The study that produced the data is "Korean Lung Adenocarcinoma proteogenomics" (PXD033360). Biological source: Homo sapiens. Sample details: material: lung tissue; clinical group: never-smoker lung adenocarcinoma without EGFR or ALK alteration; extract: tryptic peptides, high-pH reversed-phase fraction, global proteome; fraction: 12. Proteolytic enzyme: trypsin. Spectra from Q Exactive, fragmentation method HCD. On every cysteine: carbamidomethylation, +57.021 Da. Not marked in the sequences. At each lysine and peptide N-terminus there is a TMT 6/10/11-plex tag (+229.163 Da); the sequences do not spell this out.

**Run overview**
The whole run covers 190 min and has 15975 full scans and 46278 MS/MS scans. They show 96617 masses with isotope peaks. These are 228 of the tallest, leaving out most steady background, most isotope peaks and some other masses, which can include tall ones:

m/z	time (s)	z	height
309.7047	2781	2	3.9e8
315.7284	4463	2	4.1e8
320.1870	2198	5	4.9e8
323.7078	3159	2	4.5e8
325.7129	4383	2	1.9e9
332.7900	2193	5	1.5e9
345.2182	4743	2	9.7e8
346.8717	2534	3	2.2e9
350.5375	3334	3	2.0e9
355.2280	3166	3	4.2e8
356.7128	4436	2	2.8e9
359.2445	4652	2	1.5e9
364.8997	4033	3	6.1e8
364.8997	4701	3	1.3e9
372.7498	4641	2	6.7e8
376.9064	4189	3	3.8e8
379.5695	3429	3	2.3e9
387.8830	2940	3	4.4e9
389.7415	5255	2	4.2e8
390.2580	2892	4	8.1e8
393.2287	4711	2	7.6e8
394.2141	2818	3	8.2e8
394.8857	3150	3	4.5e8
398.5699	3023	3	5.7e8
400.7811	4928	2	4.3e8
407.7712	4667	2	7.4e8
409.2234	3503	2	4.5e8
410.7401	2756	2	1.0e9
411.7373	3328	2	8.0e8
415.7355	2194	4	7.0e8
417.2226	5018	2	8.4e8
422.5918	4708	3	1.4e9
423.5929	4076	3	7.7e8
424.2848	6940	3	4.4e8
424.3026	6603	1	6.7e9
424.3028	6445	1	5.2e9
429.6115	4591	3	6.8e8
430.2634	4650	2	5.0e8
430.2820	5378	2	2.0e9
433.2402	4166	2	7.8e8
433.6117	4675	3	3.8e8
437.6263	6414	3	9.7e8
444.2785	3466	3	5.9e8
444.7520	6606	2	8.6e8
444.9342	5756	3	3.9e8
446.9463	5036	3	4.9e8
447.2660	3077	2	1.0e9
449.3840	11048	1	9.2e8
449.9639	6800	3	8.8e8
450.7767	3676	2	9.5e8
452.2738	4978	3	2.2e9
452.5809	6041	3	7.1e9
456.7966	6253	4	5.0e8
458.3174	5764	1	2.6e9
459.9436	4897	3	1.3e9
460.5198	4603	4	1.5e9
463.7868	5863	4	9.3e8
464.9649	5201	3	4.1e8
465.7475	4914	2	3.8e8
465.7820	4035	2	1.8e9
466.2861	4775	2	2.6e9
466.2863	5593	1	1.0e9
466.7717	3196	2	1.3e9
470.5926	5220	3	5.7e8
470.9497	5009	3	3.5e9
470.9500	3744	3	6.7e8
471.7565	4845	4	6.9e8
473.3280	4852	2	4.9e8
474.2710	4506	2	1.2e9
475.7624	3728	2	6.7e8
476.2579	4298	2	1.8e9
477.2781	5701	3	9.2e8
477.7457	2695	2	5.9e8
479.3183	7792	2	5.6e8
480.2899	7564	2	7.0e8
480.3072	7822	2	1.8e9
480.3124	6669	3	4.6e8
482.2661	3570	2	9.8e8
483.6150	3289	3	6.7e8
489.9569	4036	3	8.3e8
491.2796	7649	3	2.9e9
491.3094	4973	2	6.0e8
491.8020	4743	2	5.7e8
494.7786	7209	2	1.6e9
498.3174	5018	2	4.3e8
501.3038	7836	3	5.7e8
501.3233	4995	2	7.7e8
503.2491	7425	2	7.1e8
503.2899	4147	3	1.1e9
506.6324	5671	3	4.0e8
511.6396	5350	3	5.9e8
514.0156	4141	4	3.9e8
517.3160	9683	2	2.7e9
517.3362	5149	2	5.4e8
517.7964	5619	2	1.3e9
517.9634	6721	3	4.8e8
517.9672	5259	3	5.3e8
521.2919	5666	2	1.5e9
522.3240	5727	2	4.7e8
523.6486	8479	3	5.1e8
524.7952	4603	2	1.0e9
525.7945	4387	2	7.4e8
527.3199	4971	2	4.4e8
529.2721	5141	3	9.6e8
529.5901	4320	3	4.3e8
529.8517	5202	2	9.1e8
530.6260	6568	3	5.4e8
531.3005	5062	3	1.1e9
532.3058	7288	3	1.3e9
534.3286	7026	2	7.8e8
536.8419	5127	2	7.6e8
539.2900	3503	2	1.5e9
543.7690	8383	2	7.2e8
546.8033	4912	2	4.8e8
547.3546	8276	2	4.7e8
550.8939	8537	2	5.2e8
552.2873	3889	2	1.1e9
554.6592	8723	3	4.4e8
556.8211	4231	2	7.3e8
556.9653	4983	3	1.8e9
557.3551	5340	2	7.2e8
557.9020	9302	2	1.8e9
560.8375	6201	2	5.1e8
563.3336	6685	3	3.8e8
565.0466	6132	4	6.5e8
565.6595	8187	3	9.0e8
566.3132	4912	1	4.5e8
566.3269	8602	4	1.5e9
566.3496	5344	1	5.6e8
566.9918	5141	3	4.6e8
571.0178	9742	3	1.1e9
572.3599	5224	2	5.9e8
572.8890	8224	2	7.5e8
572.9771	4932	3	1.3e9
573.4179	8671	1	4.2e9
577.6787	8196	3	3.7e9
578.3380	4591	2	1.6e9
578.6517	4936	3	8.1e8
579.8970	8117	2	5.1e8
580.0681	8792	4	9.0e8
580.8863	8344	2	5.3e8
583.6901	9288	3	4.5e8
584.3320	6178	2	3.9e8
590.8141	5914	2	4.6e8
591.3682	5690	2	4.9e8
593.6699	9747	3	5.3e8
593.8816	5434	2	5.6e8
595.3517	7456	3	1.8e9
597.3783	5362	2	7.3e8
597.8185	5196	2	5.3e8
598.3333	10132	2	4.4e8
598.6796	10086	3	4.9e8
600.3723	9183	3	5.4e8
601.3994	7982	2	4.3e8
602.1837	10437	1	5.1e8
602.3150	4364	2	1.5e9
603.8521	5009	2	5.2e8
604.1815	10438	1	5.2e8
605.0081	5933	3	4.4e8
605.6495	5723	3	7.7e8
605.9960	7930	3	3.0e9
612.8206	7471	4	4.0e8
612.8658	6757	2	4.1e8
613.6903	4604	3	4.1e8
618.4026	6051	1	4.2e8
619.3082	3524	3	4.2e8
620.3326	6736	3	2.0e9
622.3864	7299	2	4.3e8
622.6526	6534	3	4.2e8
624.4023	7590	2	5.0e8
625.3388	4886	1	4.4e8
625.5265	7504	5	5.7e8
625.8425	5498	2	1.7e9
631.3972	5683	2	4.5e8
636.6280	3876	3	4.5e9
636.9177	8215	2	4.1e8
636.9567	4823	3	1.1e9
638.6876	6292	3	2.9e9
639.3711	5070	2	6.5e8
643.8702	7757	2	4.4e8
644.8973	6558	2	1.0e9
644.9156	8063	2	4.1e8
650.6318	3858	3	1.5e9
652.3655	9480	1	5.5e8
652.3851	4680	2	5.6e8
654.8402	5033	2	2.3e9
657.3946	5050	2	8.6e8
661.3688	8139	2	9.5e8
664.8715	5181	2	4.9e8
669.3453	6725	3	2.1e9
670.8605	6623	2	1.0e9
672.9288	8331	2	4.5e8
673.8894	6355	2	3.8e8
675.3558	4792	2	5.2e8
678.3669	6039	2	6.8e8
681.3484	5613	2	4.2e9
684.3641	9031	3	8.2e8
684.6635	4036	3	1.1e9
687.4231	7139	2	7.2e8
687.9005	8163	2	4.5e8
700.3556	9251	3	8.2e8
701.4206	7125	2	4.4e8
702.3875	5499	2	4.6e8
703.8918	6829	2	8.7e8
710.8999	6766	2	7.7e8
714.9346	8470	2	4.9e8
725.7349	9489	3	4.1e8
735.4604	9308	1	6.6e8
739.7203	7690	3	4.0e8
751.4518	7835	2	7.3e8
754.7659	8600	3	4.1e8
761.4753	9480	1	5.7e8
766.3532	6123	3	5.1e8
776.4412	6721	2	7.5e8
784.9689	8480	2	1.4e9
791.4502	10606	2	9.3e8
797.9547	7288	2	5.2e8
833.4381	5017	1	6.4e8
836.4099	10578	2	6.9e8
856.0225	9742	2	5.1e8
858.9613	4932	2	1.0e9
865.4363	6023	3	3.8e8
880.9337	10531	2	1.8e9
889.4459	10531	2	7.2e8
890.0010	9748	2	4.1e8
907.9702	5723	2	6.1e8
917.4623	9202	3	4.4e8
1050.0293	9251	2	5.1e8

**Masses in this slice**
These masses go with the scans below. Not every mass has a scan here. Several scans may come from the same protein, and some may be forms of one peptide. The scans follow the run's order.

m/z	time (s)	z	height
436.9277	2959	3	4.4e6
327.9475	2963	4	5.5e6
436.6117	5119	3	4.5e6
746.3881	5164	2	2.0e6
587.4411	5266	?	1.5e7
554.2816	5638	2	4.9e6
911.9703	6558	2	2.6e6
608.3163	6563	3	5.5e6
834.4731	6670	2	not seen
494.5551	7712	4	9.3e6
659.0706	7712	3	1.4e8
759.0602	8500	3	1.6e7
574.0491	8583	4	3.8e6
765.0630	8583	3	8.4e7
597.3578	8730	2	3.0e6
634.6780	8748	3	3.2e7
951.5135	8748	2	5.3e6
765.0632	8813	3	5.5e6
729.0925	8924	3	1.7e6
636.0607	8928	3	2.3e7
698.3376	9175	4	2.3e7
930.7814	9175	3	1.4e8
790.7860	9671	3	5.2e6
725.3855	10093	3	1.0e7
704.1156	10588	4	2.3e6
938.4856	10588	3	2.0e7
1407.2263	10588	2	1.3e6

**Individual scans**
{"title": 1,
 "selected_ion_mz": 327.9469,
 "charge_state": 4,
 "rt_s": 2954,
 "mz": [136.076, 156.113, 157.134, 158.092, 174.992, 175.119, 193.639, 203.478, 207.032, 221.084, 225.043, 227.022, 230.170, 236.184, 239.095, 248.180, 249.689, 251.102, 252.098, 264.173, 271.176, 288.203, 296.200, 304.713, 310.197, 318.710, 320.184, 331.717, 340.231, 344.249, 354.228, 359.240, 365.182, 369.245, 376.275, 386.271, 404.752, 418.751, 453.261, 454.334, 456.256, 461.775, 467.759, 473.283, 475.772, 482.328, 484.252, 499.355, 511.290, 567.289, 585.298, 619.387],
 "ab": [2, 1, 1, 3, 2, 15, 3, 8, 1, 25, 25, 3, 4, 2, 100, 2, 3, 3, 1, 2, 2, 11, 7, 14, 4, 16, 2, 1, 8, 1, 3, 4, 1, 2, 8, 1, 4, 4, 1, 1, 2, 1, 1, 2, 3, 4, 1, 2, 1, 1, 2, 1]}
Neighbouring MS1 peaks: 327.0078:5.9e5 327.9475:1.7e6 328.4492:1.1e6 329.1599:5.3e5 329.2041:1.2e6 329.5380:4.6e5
Ion assignments: 175.119 [y1 +R]; 288.203 [y2 +I]; 359.240 [y3 +A]; 473.283 [y4 +N]; 386.271 [b1 +R]; 193.639 [b1++]; 499.355 [b2 +I]; 318.710 [b3++ +H]; 354.228 [b4++ +A]; 418.751 [b5++ +E]; 475.772 [b6++ +N]; 511.290 [b7++ +A]; 158.092 [y1-NH3]; 271.176 [y2-NH3]; 456.256 [y4-NH3]; 585.298 [y5-NH3]; 482.328 [b2-NH3]; 619.387 [b3-NH3]; 310.197 [b3-NH3++]; 230.170 [tag ion]
Peptide call: RIHAENAIR - almost certain, 99%
From: Charged multivesicular body protein 1b (CHMP1B, Q7LBR1)

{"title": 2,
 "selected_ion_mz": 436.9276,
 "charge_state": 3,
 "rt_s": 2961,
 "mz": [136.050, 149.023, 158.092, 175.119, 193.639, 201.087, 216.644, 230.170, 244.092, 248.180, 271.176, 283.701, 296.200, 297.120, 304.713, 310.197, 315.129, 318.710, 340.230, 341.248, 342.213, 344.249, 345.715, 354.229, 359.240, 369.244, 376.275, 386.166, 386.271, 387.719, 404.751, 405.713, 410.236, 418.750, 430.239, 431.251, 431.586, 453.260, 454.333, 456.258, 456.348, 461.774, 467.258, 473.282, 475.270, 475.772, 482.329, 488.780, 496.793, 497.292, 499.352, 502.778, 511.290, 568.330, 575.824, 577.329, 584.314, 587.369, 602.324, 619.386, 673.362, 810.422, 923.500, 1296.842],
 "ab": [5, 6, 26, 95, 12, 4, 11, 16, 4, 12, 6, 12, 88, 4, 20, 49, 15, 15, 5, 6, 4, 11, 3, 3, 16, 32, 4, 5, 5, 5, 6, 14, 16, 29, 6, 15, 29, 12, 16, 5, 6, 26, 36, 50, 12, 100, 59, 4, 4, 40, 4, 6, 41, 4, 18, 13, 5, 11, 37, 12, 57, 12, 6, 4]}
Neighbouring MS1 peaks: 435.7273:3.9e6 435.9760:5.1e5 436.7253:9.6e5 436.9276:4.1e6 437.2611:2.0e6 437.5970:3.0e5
The same neutral mass as scan 1, at another charge and at about the same time. Recurring here: scan 1's b3++, b4++, b5++, b6++, b7++, y1, y3 and y4.
Ion assignments: 175.119 [y1 +R]; 359.240 [y3 +AI]; 473.282 [y4 +N]; 602.324 [y5 +E]; 673.362 [y6 +A]; 810.422 [y7 +H]; 405.713 [y7++]; 923.500 [y8 +I]; 386.271 [b1 +R]; 193.639 [b1++]; 499.352 [b2 +I]; 318.710 [b3++ +H]; 354.229 [b4++ +A]; 418.750 [b5++ +E]; 475.772 [b6++ +N]; 511.290 [b7++ +A]; 158.092 [y1-NH3]; 271.176 [y2-NH3]; 342.213 [y3-NH3]; 456.258 [y4-NH3]; 584.314 [y5-H2O]; 482.329 [b2-NH3]; 619.386 [b3-NH3]; 310.197 [b3-NH3++]; 345.715 [b4-NH3++]; 410.236 [b5-NH3++]; 467.258 [b6-NH3++]; 502.778 [b7-NH3++]; 431.251 [precursor-NH3+++]; 201.087 [int AE]; 244.092 [int EN]; 297.120 [int AEN-H2O]; 315.129 [int AEN]; 386.166 [int AENA]; 230.170 [tag ion]
Peptide call: RIHAENAIR - almost certain, 99%
From: Charged multivesicular body protein 1b (CHMP1B, Q7LBR1)

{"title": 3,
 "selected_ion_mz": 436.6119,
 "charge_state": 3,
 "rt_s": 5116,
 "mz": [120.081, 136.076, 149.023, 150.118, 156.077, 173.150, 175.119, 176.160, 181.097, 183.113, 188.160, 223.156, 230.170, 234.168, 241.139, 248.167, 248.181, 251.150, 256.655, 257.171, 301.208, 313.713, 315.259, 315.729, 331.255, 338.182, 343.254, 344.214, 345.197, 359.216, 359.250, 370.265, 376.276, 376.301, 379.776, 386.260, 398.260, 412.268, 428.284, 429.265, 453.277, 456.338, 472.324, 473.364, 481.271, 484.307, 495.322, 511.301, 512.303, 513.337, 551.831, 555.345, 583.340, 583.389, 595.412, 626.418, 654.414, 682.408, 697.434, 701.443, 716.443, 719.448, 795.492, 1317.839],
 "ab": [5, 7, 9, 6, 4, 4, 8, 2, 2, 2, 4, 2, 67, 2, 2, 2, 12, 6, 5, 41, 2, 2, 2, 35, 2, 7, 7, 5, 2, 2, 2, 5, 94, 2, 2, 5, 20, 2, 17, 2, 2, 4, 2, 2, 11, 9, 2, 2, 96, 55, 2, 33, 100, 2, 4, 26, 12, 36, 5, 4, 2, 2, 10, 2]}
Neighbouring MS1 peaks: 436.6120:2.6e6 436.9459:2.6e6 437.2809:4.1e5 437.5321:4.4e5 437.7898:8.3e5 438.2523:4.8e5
Ion assignments: 376.276 [y1 +K]; 513.337 [y2 +H]; 257.171 [y2++]; 626.418 [y3 +L]; 313.713 [y3++]; 398.260 [b2 +PA]; 512.303 [b3 +N]; 583.340 [b4 +A]; 682.408 [b5 +V]; 795.492 [b6 +L]; 359.250 [y1-NH3]; 495.322 [y2-H2O]; 370.265 [a2]; 484.307 [a3]; 555.345 [a4]; 654.414 [precursor++]; 223.156 [int LH-CO]; 251.150 [int LH]; 230.170 [tag ion]
Peptide call: PANAVLHK - almost certain, 99%
From: Chromodomain-helicase-DNA-binding protein 4 (CHD4, Q14839) (or a close relative)

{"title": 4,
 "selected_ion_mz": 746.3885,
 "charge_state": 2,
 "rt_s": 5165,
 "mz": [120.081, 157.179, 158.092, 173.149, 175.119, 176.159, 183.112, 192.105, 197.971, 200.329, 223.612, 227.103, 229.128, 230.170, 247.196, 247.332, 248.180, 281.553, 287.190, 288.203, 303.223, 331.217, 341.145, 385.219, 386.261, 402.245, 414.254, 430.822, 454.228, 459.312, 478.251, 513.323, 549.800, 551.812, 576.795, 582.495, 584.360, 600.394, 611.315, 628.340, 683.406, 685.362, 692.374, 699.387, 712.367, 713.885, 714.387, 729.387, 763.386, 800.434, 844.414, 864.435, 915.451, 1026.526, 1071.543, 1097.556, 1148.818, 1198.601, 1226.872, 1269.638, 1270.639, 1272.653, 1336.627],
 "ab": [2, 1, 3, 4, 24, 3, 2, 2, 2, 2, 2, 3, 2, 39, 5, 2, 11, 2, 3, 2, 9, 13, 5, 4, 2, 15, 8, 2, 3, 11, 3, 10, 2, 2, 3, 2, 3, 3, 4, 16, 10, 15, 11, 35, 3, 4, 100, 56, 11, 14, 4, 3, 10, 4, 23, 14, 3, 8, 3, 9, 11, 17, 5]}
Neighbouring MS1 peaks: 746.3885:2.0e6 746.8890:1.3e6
Ion assignments: 175.119 [y1 +R]; 288.203 [y2 +L]; 402.245 [y3 +N]; 628.340 [y5 +PE]; 729.387 [y6 +T]; 844.414 [y7 +D]; 915.451 [y8 +A]; 331.217 [b1 +T]; 478.251 [b2 +M(+15.99)]; 763.386 [b5 +VAD]; 864.435 [b6 +T]; 158.092 [y1-NH3]; 385.219 [y3-NH3]; 611.315 [y5-NH3]; 712.367 [y6-NH3]; 1097.556 [y10-CH4SO]; 414.254 [b2-CH4SO]; 513.323 [b3-CH4SO]; 584.360 [b4-CH4SO]; 699.387 [b5-CH4SO]; 800.434 [b6-CH4SO]; 1026.526 [b8-CH4SO]; 303.223 [a1]; 714.387 [precursor-CH4SO++]; 341.145 [int PEN]; 454.228 [int PENL]; 230.170 [tag ion]
Peptide call: TM(+15.99)VADTPENLR - almost certain, 99%
From: LIM and SH3 domain protein 1 (LASP1, Q14847)

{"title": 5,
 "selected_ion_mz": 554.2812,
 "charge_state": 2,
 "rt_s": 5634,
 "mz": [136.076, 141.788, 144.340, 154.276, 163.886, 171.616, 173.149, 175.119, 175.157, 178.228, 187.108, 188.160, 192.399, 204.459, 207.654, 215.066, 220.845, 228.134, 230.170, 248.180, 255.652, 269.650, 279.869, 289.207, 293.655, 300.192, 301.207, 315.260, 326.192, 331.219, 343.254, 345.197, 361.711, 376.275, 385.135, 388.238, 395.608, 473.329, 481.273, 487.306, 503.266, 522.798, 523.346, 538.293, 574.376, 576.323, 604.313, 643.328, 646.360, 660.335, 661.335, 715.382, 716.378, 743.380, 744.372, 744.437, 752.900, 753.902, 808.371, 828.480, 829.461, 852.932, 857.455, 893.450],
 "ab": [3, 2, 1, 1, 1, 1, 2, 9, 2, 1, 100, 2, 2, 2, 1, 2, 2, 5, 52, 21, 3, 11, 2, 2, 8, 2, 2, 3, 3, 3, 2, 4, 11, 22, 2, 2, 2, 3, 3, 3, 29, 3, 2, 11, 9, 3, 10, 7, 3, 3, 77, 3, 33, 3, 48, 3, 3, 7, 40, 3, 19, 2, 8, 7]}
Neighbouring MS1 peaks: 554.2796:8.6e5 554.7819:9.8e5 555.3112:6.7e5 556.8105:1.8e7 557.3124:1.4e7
Ion assignments: 187.108 [y2 +PA]; 300.192 [y3 +L]; 331.219 [b1 +T]; 388.238 [b2 +G]; 503.266 [b3 +D]; 604.313 [b4 +T]; 661.335 [b5 +G]; 808.371 [b6 +M(+15.99)]; 643.328 [b5-H2O]; 744.372 [b6-CH4SO]; 857.455 [b7-CH4SO]; 576.323 [a4]; 230.170 [tag ion]
Peptide call: TGDTGM(+15.99)LPA - almost certain, 99%
From: LIM and SH3 domain protein 1 (LASP1, Q14847)

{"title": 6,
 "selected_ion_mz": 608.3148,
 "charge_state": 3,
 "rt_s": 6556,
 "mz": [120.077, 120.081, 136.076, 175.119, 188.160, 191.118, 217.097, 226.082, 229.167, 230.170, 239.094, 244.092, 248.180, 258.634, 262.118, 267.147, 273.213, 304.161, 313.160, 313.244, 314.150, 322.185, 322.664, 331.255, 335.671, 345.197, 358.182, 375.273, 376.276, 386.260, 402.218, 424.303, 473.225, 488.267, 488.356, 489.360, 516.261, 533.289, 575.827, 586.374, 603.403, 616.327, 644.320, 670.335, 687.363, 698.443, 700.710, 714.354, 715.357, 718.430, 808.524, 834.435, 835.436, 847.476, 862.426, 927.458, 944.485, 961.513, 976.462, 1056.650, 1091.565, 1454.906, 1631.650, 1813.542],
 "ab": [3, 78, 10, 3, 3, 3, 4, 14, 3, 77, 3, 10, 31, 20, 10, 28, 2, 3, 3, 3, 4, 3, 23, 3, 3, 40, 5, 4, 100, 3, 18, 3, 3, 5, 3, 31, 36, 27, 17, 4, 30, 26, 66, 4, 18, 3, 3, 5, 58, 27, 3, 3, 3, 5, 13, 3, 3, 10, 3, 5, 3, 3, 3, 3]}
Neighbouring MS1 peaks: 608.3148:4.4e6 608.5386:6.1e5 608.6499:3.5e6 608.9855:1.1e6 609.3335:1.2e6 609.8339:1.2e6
Ion assignments: 376.276 [y1 +K]; 489.360 [y2 +L]; 603.403 [y3 +N]; 718.430 [y4 +D]; 847.476 [y5 +E]; 961.513 [y6 +N]; 345.197 [b1 +N(+0.98)]; 402.218 [b2 +G]; 516.261 [b3 +N]; 644.320 [b4 +Q]; 715.357 [b5 +A]; 862.426 [b6 +F]; 976.462 [b7 +N]; 586.374 [y3-NH3]; 944.485 [y6-NH3]; 1091.565 [y7-NH3]; 488.267 [a3]; 616.327 [a4]; 687.363 [a5]; 834.435 [a6]; 226.082 [int NE-H2O]; 244.092 [int NE]; 262.118 [int FN]; 120.081 [immonium F]; 230.170 [tag ion]; 835.436 [a6 isotope]
Peptide call: N(+0.98)GNQAFNEDNLK - almost certain, 99%
From: Ragulator complex protein LAMTOR2 (LAMTOR2, Q9Y2Q5)

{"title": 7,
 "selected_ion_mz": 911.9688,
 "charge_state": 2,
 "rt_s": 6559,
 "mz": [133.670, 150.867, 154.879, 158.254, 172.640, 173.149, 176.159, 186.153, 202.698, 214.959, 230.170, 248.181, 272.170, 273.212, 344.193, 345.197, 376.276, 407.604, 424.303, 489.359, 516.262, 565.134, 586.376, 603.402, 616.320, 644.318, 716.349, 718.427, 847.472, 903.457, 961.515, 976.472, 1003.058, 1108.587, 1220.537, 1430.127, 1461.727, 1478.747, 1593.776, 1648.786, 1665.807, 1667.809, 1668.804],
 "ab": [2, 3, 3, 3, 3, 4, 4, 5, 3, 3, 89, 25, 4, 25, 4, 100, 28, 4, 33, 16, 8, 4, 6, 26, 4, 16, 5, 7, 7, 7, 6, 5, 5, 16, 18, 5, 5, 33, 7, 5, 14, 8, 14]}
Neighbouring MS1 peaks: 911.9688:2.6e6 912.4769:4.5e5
The same neutral mass as scan 6, at another charge and at about the same time. The peaks in common include that scan's b4, b7, y1, y2, y3, y4, y5 and y6.
Ion assignments: 376.276 [y1 +K]; 489.359 [y2 +L]; 603.402 [y3 +N]; 718.427 [y4 +D]; 847.472 [y5 +E]; 961.515 [y6 +N]; 1108.587 [y7 +F]; 1478.747 [y11]; 345.197 [b1 +N(+0.98)]; 516.262 [b3 +GN]; 644.318 [b4 +Q]; 976.472 [b7 +AFN]; 1220.537 [b9 +ED]; 586.376 [y3-NH3]; 1461.727 [y11-NH3]; 616.320 [a4]; 903.457 [precursor-NH3++]; 230.170 [tag ion]
Peptide call: N(+0.98)GNQAFNEDNLK - almost certain, 99%
From: Ragulator complex protein LAMTOR2 (LAMTOR2, Q9Y2Q5)

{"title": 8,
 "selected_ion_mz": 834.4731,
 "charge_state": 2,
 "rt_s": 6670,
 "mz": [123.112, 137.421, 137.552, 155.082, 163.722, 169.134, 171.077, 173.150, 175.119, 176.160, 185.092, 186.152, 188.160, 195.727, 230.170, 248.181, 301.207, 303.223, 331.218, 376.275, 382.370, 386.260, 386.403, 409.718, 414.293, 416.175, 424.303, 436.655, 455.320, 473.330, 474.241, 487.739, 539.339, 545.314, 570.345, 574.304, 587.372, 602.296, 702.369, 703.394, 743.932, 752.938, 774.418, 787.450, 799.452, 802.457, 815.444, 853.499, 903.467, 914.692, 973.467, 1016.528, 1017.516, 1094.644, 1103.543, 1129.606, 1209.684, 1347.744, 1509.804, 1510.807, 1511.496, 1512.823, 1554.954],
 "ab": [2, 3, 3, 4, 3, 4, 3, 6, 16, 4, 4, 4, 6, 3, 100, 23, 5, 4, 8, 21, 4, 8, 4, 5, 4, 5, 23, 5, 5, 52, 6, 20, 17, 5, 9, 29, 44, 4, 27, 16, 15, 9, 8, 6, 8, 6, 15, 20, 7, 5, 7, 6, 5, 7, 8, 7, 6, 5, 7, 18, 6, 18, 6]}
Ion assignments: 539.339 [y2 +KY]; 853.499 [y5 +SNI]; 1094.644 [y7 +QI]; 1209.684 [y8 +D]; 331.218 [b1 +T]; 574.304 [b3 +QD]; 702.369 [b4 +Q]; 815.444 [b5 +I]; 1016.528 [b7 +SN]; 1129.606 [b8 +I]; 743.932 [b9++ +K]; 303.223 [a1]; 787.450 [a5]; 230.170 [tag ion]
Peptide call: TQDQISNIKY - almost certain, 99%
From: LIM and SH3 domain protein 1 (LASP1, Q14847)

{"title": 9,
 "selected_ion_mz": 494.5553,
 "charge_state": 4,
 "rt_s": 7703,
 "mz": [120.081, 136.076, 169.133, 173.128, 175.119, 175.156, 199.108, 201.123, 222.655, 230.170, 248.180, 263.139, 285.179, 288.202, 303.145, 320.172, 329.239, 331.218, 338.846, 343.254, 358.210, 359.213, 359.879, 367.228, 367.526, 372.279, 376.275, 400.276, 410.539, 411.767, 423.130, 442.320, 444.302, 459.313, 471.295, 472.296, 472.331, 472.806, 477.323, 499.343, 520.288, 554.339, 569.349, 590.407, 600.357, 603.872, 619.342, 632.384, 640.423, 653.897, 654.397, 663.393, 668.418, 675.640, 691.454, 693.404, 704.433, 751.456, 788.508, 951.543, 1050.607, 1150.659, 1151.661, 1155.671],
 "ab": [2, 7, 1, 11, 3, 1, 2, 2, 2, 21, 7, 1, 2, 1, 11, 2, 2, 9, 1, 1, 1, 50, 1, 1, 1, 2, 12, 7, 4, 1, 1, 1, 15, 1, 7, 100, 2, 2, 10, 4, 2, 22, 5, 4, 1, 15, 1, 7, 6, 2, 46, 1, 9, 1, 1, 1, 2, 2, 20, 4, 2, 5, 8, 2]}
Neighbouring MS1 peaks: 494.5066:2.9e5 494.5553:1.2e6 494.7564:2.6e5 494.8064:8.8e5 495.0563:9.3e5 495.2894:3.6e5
Ion assignments: 376.275 [y1 +K]; 477.323 [y2 +T]; 590.407 [y3 +L]; 691.454 [y4 +T]; 788.508 [y5 +P]; 472.806 [y6++ +R]; 554.339 [y7++ +Y]; 603.872 [y8++ +V]; 654.397 [y9++ +T]; 359.213 [b1 +E]; 472.296 [b2 +I]; 569.349 [b3 +P]; 668.418 [b4 +V]; 693.404 [b10++]; 459.313 [y2-H2O]; 751.456 [b5-H2O]; 331.218 [a1]; 444.302 [a2]; 640.423 [a4]; 173.128 [int VT-CO]; 199.108 [int PT]; 201.123 [int VT]; 263.139 [int VY]; 320.172 [int YR]; 520.288 [int TVYR]; 136.076 [immonium Y]; 230.170 [tag ion]
Peptide call: EIPVTVYRPTLTK - almost certain, 99%
From: a variant or close relative of Periostin (POSTN, Q15063)

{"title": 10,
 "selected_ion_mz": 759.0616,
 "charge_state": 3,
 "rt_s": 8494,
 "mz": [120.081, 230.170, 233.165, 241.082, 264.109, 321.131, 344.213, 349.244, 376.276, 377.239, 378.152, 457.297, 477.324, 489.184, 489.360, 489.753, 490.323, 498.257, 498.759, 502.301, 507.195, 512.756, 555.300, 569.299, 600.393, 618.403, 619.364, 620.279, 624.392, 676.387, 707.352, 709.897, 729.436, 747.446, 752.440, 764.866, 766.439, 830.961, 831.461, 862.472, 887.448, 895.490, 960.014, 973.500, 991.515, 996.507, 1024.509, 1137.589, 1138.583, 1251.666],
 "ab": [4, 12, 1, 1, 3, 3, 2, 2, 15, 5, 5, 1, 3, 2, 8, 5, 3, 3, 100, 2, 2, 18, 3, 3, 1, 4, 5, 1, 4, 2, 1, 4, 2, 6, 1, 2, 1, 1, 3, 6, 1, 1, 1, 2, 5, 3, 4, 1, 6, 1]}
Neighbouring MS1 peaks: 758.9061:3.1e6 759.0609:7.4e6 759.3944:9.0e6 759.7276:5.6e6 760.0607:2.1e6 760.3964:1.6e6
Ion assignments: 376.276 [y1 +K]; 489.360 [y2 +I]; 618.403 [y3 +E]; 747.446 [y4 +E]; 862.472 [y5 +D]; 991.515 [y6 +E]; 1138.583 [y7 +F]; 1251.666 [y8 +L]; 377.239 [b1 +F]; 490.323 [b2 +I]; 619.364 [b3 +E]; 676.387 [b4 +G]; 887.448 [b7 +GD(-18.01)G]; 1024.509 [b8 +H]; 512.756 [b8++]; 1137.589 [b9 +L]; 569.299 [b9++]; 707.352 [b11++ +FE]; 764.866 [b12++ +D]; 600.393 [y3-H2O]; 729.436 [y4-H2O]; 973.500 [y6-H2O]; 349.244 [a1]; 996.507 [a8]; 120.081 [immonium F]; 230.170 [tag ion]
Peptide call: FIEGGD(-18.01)GHLFEDEEIK - highly likely, 85%
From: Periostin (POSTN, Q15063)

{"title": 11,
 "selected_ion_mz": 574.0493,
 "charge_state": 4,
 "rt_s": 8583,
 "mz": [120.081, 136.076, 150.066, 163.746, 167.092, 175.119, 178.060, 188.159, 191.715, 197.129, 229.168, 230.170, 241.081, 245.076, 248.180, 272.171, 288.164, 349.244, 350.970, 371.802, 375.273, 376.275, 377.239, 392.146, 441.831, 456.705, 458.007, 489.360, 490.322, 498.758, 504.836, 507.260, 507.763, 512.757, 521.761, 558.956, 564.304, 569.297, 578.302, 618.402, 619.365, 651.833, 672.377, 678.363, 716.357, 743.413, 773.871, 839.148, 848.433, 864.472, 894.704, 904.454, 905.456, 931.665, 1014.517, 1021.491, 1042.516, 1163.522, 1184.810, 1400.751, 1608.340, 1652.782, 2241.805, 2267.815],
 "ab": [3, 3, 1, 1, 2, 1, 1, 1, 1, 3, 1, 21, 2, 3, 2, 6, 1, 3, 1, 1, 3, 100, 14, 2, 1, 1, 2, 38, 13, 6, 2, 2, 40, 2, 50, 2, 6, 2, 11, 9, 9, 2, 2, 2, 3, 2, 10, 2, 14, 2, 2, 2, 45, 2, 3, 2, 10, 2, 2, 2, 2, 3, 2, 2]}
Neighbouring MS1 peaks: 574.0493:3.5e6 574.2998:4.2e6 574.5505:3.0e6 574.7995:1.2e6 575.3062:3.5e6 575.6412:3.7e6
Against scan 10, the neutral mass is about 18.01 Da heavier. The peaks in common include scan 10's b1, b2, b3, y1, y2 and y3. Shifted by that mass, divided by the ion's charge: scan 10's b7 to 905.456, b8 to 1042.516, b8++ to 521.761, b9++ to 578.302, b11++ to 716.357.
Ion assignments: 376.275 [y1 +K]; 489.360 [y2 +I]; 618.402 [y3 +E]; 377.239 [b1 +F]; 490.322 [b2 +I]; 619.365 [b3 +E]; 848.433 [b6 +GGD]; 905.456 [b7 +G]; 1042.516 [b8 +H]; 521.761 [b8++]; 578.302 [b9++ +L]; 651.833 [b10++ +F]; 716.357 [b11++ +E]; 773.871 [b12++ +D]; 512.757 [b8-H2O++]; 569.297 [b9-H2O++]; 349.244 [a1]; 1014.517 [a8]; 245.076 [int ED]; 392.146 [int FED]; 120.081 [immonium F]; 230.170 [tag ion]
Peptide call: FIEGGDGHLFEDEEIK - almost certain, 99%
From: Periostin (POSTN, Q15063)

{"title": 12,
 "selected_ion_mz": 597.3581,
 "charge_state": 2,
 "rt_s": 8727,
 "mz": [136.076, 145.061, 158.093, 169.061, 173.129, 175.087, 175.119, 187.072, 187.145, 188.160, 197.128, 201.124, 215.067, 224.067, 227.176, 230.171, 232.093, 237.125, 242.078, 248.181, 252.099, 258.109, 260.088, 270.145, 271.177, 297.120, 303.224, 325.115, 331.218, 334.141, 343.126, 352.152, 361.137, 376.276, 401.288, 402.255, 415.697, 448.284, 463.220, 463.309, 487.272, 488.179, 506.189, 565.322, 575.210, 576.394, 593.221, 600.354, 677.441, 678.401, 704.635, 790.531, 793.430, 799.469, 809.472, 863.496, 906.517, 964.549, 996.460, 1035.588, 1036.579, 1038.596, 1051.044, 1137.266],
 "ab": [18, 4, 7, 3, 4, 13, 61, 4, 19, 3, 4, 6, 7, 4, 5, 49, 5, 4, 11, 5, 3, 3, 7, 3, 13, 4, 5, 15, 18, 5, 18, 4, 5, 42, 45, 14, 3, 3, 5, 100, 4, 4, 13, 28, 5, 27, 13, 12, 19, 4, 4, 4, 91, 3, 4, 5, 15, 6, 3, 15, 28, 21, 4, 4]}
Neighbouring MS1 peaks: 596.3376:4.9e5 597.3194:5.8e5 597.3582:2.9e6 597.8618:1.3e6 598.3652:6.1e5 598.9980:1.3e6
Ion assignments: 175.119 [y1 +R]; 401.288 [y3 +LL]; 863.496 [y7]; 331.218 [b1 +T]; 402.255 [b2 +A]; 565.322 [b3 +Y]; 678.401 [b4 +L]; 793.430 [b5 +D]; 906.517 [b6 +L]; 158.093 [y1-NH3]; 271.177 [y2-NH3]; 303.224 [a1]; 463.220 [int AYLD]; 136.076 [immonium Y]; 230.171 [tag ion]
Peptide call: TAYLDLLR - almost certain, 98%
From: Peroxisomal acyl-coenzyme A oxidase 2 (ACOX2, Q99424)

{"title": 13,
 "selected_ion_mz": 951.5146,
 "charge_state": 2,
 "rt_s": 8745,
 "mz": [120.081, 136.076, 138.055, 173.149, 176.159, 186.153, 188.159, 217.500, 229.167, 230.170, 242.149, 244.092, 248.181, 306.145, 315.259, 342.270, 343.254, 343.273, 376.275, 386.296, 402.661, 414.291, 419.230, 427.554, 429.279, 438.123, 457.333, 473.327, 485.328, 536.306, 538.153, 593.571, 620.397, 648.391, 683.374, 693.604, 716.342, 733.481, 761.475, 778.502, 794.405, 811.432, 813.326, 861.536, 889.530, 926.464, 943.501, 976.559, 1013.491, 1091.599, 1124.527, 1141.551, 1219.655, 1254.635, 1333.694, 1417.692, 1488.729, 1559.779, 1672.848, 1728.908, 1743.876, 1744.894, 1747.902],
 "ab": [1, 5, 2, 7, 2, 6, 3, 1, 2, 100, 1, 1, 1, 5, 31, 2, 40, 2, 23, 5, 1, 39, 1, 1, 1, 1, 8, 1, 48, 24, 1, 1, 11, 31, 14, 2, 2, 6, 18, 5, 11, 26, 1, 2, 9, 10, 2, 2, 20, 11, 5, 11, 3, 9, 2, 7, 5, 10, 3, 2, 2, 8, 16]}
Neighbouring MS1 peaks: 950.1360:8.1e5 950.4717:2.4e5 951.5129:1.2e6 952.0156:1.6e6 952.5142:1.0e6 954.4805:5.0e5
Ion assignments: 376.275 [y1 +K]; 536.306 [y2 +C]; 683.374 [y3 +F]; 811.432 [y4 +Q]; 926.464 [y5 +D]; 1013.491 [y6 +S]; 1141.551 [y7 +Q]; 1254.635 [y8 +L]; 1417.692 [y9 +Y]; 1488.729 [y10 +A]; 1559.779 [y11 +A]; 343.254 [b1 +I]; 414.291 [b2 +A]; 485.328 [b3 +A]; 648.391 [b4 +Y]; 761.475 [b5 +L]; 889.530 [b6 +Q]; 976.559 [b7 +S]; 1091.599 [b8 +D]; 1219.655 [b9 +Q]; 794.405 [y4-NH3]; 1124.527 [y7-NH3]; 315.259 [a1]; 386.296 [a2]; 457.333 [a3]; 620.397 [a4]; 733.481 [a5]; 861.536 [a6]; 242.149 [int LQ]; 244.092 [int DQ]; 306.145 [int AAY]; 419.230 [int AAYL]; 120.081 [immonium F]; 136.076 [immonium Y]; 230.170 [tag ion]
Peptide call: IAAYLQSDQFCK - almost certain, 99%
From: Glutathione S-transferase Mu 3 (GSTM3, P21266)

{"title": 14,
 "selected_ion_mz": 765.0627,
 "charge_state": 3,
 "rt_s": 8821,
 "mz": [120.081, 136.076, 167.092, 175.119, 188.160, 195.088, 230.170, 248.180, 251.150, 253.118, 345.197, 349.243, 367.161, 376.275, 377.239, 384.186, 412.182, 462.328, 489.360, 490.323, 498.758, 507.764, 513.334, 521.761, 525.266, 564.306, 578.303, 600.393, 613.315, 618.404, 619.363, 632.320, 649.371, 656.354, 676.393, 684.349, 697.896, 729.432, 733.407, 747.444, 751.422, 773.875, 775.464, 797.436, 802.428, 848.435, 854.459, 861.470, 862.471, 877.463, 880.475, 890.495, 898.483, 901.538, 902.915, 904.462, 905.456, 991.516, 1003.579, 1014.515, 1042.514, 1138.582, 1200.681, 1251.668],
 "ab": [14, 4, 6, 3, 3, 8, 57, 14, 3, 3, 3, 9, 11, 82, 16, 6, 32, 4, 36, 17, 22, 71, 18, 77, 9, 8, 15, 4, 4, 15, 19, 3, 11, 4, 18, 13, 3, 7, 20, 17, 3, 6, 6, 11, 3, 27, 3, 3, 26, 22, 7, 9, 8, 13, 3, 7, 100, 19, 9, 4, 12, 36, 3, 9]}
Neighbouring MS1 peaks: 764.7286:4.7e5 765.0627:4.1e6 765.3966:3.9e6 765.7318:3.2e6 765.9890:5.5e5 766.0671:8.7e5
Same neutral mass as scan 11, in a different charge state, but 4 min later. The peaks in common include that scan's b7, b8, b8++, b9++, b12++, y1, y2 and y3.
Ion assignments: 376.275 [y1 +K]; 489.360 [y2 +I]; 618.404 [y3 +E]; 747.444 [y4 +E]; 862.471 [y5 +D]; 991.516 [y6 +E]; 1138.582 [y7 +F]; 1251.668 [y8 +L]; 377.239 [b1 +F]; 490.323 [b2 +I]; 619.363 [b3 +E]; 676.393 [b4 +G]; 733.407 [b5 +G]; 848.435 [b6 +D]; 905.456 [b7 +G]; 1042.514 [b8 +H]; 521.761 [b8++]; 578.303 [b9++ +L]; 773.875 [b12++ +FED]; 902.915 [b14++ +EE]; 600.393 [y3-H2O]; 729.432 [y4-H2O]; 349.243 [a1]; 462.328 [a2]; 877.463 [a7]; 1014.515 [a8]; 167.092 [int GH-CO]; 195.088 [int GH]; 251.150 [int HL]; 120.081 [immonium F]; 230.170 [tag ion]
Peptide call: FIEGGDGHLFEDEEIK - almost certain, 99%
From: Periostin (POSTN, Q15063)

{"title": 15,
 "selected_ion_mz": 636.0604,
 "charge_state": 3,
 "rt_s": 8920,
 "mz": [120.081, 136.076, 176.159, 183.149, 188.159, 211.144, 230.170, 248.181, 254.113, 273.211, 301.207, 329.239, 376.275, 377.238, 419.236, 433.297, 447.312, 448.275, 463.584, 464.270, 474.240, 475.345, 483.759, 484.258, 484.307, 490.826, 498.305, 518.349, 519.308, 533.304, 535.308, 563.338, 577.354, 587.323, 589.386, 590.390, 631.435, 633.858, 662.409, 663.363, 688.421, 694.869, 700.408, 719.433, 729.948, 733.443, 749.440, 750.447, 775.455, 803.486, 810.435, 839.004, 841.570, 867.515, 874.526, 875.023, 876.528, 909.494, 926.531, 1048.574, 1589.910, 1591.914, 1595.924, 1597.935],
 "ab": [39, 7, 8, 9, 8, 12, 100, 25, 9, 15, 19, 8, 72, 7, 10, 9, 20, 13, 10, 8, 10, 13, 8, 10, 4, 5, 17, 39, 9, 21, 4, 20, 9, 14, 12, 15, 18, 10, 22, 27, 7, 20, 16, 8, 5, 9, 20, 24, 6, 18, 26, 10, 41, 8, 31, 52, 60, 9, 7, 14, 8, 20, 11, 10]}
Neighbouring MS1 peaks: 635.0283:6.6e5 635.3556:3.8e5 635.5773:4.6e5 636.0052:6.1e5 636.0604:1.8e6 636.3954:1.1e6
Ion assignments: 376.275 [y1 +K]; 447.312 [y2 +A]; 518.349 [y3 +A]; 631.435 [y4 +I]; 841.570 [y6 +PL]; 729.948 [y11++]; 803.486 [y12++ +F]; 301.207 [b1 +A]; 448.275 [b2 +F]; 535.308 [b3 +S]; 663.363 [b4 +Q]; 810.435 [b5 +F]; 909.494 [b6 +V]; 533.304 [b7++ +R]; 490.826 [y7-NH3++]; 1048.574 [b7-NH3]; 273.211 [a1]; 120.081 [immonium F]; 230.170 [tag ion]
Peptide call: AFSQFVRPLIAAK - almost certain, 99%
From: Chromodomain-helicase-DNA-binding protein 4 (CHD4, Q14839)

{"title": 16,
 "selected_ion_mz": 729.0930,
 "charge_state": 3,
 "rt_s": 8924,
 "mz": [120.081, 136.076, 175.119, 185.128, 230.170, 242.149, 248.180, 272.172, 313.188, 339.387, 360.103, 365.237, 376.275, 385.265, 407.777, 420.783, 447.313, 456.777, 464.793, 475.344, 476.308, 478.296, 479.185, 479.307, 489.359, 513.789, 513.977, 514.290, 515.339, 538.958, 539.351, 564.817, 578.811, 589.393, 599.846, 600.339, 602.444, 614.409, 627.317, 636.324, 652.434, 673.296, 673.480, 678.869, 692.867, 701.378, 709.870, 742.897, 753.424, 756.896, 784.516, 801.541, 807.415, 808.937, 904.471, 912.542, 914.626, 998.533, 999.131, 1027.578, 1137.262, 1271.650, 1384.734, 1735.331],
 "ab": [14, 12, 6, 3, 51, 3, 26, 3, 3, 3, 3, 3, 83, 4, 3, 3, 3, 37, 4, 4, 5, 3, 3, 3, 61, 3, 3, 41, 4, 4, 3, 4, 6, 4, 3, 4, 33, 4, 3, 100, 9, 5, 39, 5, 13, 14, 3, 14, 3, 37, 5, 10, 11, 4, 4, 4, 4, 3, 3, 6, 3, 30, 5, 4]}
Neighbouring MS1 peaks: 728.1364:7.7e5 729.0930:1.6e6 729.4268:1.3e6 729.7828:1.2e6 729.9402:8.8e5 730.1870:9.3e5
Ion assignments: 376.275 [y1 +K]; 489.359 [y2 +L]; 602.444 [y3 +L]; 673.480 [y4 +A]; 801.541 [y5 +Q]; 914.626 [y6 +L]; 912.542 [b6]; 456.777 [b6++]; 1027.578 [b7 +D]; 514.290 [b7++]; 578.811 [b8++ +E]; 1271.650 [b9 +D]; 636.324 [b9++]; 1384.734 [b10 +L]; 692.867 [b10++]; 756.896 [b11++ +Q]; 784.516 [y5-NH3]; 539.351 [b3-NH3]; 652.434 [b4-NH3]; 627.317 [b9-H2O++]; 185.128 [int AL]; 242.149 [int LQ]; 313.188 [int LQA]; 360.103 [int DDE]; 230.170 [tag ion]
Peptide call: RLGLQDDEDLQALLK - almost certain, 99%
From: Isoform 2 of 1-phosphatidylinositol 4,5-bisphosphate phosphodiesterase delta-1 (PLCD1, P51178-2)

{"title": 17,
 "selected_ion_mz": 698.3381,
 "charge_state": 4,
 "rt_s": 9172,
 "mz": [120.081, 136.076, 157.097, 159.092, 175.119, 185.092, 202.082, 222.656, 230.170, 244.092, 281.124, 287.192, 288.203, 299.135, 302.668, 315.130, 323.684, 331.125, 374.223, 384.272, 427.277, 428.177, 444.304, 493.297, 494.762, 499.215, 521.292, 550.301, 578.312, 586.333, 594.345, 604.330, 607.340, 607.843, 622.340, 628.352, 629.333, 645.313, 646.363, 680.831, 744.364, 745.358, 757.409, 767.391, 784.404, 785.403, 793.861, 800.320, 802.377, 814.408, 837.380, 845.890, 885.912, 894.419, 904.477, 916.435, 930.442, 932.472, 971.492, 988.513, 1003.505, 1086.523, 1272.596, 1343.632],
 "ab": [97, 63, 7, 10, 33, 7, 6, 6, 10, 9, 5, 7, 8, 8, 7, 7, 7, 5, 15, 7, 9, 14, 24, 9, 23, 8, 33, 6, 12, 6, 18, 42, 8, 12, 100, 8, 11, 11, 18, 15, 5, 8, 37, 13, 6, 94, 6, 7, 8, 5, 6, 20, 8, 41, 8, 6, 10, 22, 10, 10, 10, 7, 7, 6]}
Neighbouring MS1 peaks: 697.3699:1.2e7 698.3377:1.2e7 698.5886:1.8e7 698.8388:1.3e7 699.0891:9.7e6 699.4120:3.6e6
Ion assignments: 175.119 [y1 +R]; 444.304 [y3 +IR]; 222.656 [y3++]; 646.363 [y5 +SD]; 323.684 [y5++]; 988.513 [y8 +NLD]; 494.762 [y8++]; 645.313 [y10++ +WD]; 680.831 [y11++ +A]; 745.358 [y12++ +E]; 802.377 [y13++ +N]; 845.890 [y14++ +S]; 894.419 [y15++ +P]; 287.192 [b1 +G]; 374.223 [b2 +S]; 521.292 [b3 +F]; 622.340 [b4 +T]; 785.403 [b5 +Y]; 932.472 [b6 +F]; 1003.505 [b7 +A]; 427.277 [y3-NH3]; 628.352 [y5-H2O]; 629.333 [y5-NH3]; 744.364 [y6-NH3]; 971.492 [y8-NH3]; 1086.523 [y9-NH3]; 1272.596 [y10-NH3]; 1343.632 [y11-NH3]; 793.861 [y13-NH3++]; 837.380 [y14-NH3++]; 885.912 [y15-NH3++]; 604.330 [b4-H2O]; 767.391 [b5-H2O]; 493.297 [a3]; 594.345 [a4]; 757.409 [a5]; 904.477 [a6]; 157.097 [int PS-CO]; 185.092 [int PS]; 202.082 [int SN]; 244.092 [int NE]; 281.124 [int PSN-H2O]; 299.135 [int PSN]; 315.130 [int NEA]; 331.125 [int SNE]; 428.177 [int PSNE]; 499.215 [int SFTY]; 120.081 [immonium F]; 136.076 [immonium Y]; 159.092 [immonium W]; 230.170 [tag ion]
Peptide call: GSFTYFAPSNEAWDNLDSDIRR - almost certain, 99%
From: Periostin (POSTN, Q15063)

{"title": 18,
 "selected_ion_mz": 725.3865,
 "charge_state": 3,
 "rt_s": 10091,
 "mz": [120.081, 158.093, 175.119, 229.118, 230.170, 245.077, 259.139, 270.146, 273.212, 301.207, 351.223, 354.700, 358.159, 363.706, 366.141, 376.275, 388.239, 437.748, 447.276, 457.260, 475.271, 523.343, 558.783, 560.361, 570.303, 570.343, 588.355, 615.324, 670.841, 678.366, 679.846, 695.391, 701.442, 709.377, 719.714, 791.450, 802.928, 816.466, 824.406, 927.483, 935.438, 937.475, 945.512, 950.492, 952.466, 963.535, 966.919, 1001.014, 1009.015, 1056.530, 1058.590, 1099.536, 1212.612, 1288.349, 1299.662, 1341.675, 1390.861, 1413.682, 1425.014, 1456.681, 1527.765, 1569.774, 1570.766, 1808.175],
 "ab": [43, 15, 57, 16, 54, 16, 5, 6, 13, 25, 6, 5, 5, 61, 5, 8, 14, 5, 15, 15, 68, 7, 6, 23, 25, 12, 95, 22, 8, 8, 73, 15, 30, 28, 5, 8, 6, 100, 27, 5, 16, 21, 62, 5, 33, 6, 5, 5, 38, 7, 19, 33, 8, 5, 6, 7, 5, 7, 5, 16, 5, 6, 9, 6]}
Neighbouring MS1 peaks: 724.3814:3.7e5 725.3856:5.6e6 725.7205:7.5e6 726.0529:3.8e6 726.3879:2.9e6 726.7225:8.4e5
Ion assignments: 175.119 [y1 +R]; 570.303 [y4 +FFT]; 363.706 [y5++ +R]; 558.783 [y8++ +FQD]; 615.324 [y9++ +L]; 679.846 [y10++ +E]; 937.475 [y15++]; 301.207 [b1 +A]; 388.239 [b2 +S]; 475.271 [b3 +S]; 588.355 [b4 +I]; 701.442 [b5 +I]; 816.466 [b6 +D]; 945.512 [b7 +E]; 1058.590 [b8 +L]; 802.928 [b12++]; 158.093 [y1-NH3]; 259.139 [y2-NH3]; 709.377 [y5-NH3]; 354.700 [y5-H2O++]; 824.406 [y6-NH3]; 952.466 [y7-NH3]; 1099.536 [y8-NH3]; 1212.612 [y9-NH3]; 670.841 [y10-H2O++]; 1456.681 [y11-NH3]; 1569.774 [y12-NH3]; 457.260 [b3-H2O]; 570.343 [b4-H2O]; 273.212 [a1]; 447.276 [a3]; 560.361 [a4]; 719.714 [precursor-NH3+++]; 229.118 [int ID]; 245.077 [int DE]; 358.159 [int IDE]; 120.081 [immonium F]; 230.170 [tag ion]; 1570.766 [y12-NH3 isotope]
Peptide call: ASSIIDELFQDRFFTR - almost certain, 99%
From: Clusterin (CLU, P10909)

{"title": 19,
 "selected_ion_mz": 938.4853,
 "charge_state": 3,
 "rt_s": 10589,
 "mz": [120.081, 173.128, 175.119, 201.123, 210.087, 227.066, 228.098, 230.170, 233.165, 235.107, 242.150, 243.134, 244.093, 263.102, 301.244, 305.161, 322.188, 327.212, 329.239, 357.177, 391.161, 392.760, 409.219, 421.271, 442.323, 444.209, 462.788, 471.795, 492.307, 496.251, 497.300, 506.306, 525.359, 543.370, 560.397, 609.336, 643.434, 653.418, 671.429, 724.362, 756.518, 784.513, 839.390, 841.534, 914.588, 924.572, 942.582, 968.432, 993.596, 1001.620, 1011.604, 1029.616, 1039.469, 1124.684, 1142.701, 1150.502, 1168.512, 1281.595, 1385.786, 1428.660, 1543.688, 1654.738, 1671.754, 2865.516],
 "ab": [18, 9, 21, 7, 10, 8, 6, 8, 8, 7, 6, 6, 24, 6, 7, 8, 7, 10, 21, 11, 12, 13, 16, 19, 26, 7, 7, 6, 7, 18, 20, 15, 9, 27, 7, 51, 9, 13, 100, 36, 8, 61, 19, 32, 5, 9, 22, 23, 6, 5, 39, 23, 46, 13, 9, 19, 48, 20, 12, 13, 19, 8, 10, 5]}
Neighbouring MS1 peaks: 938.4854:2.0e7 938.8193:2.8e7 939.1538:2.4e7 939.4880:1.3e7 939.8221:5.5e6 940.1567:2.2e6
Ion assignments: 175.119 [y1 +R]; 322.188 [y2 +F]; 409.219 [y3 +S]; 496.251 [y4 +S]; 609.336 [y5 +L]; 724.362 [y6 +D]; 839.390 [y7 +D]; 968.432 [y8 +E]; 1039.469 [y9 +A]; 1168.512 [y10 +E]; 1281.595 [y11 +I]; 1428.660 [y12 +F]; 1543.688 [y13 +D]; 1671.754 [y14 +Q]; 329.239 [b1 +V]; 442.323 [b2 +L]; 543.370 [b3 +T]; 671.429 [b4 +Q]; 784.513 [b5 +I]; 841.534 [b6 +G]; 942.582 [b7 +T]; 1029.616 [b8 +S]; 1142.701 [b9 +I]; 1385.786 [b11 +QD]; 305.161 [y2-NH3]; 1150.502 [y10-H2O]; 525.359 [b3-H2O]; 653.418 [b4-H2O]; 924.572 [b7-H2O]; 1011.604 [b8-H2O]; 1124.684 [b9-H2O]; 301.244 [a1]; 643.434 [a4]; 756.518 [a5]; 914.588 [a7]; 1001.620 [a8]; 173.128 [int SI-CO]; 201.123 [int SI]; 235.107 [int SF]; 242.150 [int QI]; 243.134 [int IE]; 244.093 [int QD]; 263.102 [int DF]; 357.177 [int IQD]; 391.161 [int QDF]; 444.209 [int SIQD]; 120.081 [immonium F]; 230.170 [tag ion]
Peptide call: VLTQIGTSIQDFIEAEDDLSSFR - almost certain, 99%
From: Periostin (POSTN, Q15063)

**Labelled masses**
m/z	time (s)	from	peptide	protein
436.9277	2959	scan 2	RIHAENAIR	CHMP1B
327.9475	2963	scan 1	RIHAENAIR	CHMP1B
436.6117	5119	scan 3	PANAVLHK	CHD4 (or a close relative)
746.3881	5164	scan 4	TM(+15.99)VADTPENLR	LASP1
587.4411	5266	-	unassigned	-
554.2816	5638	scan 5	TGDTGM(+15.99)LPA	LASP1
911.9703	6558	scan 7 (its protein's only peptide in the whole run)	N(+0.98)GNQAFNEDNLK	LAMTOR2 (rests on one peptide)
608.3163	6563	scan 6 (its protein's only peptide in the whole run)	N(+0.98)GNQAFNEDNLK	LAMTOR2 (rests on one peptide)
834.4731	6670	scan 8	TQDQISNIKY	LASP1
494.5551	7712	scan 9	EIPVTVYRPTLTK	a variant or close relative of POSTN
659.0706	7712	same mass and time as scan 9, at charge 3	EIPVTVYRPTLTK	a variant or close relative of POSTN
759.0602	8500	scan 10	FIEGGD(-18.01)GHLFEDEEIK	POSTN
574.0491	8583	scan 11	FIEGGDGHLFEDEEIK	POSTN
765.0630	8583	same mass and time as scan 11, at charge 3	FIEGGDGHLFEDEEIK	POSTN
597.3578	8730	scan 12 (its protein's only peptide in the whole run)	TAYLDLLR	ACOX2 (rests on one peptide)
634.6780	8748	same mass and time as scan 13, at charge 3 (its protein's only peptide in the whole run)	IAAYLQSDQFCK	GSTM3 (rests on one peptide)
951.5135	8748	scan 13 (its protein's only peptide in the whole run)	IAAYLQSDQFCK	GSTM3 (rests on one peptide)
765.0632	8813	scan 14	FIEGGDGHLFEDEEIK	POSTN
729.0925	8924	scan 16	RLGLQDDEDLQALLK	PLCD1
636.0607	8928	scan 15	AFSQFVRPLIAAK	CHD4
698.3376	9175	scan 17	GSFTYFAPSNEAWDNLDSDIRR	POSTN
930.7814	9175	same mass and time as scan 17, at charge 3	GSFTYFAPSNEAWDNLDSDIRR	POSTN
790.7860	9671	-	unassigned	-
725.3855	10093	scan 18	ASSIIDELFQDRFFTR	CLU
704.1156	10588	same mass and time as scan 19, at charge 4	VLTQIGTSIQDFIEAEDDLSSFR	POSTN
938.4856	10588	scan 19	VLTQIGTSIQDFIEAEDDLSSFR	POSTN
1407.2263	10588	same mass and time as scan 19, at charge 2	VLTQIGTSIQDFIEAEDDLSSFR	POSTN

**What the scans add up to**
- Scans 3 and 15: 2 peptides of Chromodomain-helicase-DNA-binding protein 4 (CHD4, Q14839). These scans cover residues 180-192 and 1845-1852 of its 1912 residues. 1 of the peptides could also come from a close relative.
- Scans 4, 5 and 8: 3 peptides of LIM and SH3 domain protein 1 (LASP1, Q14847). These scans cover residues 63-73, 113-122 and 247-255 of its 261 residues.
- Scans 9, 10, 11, 14, 17 and 19: 4 peptides of Periostin (POSTN, Q15063) or of its close relatives.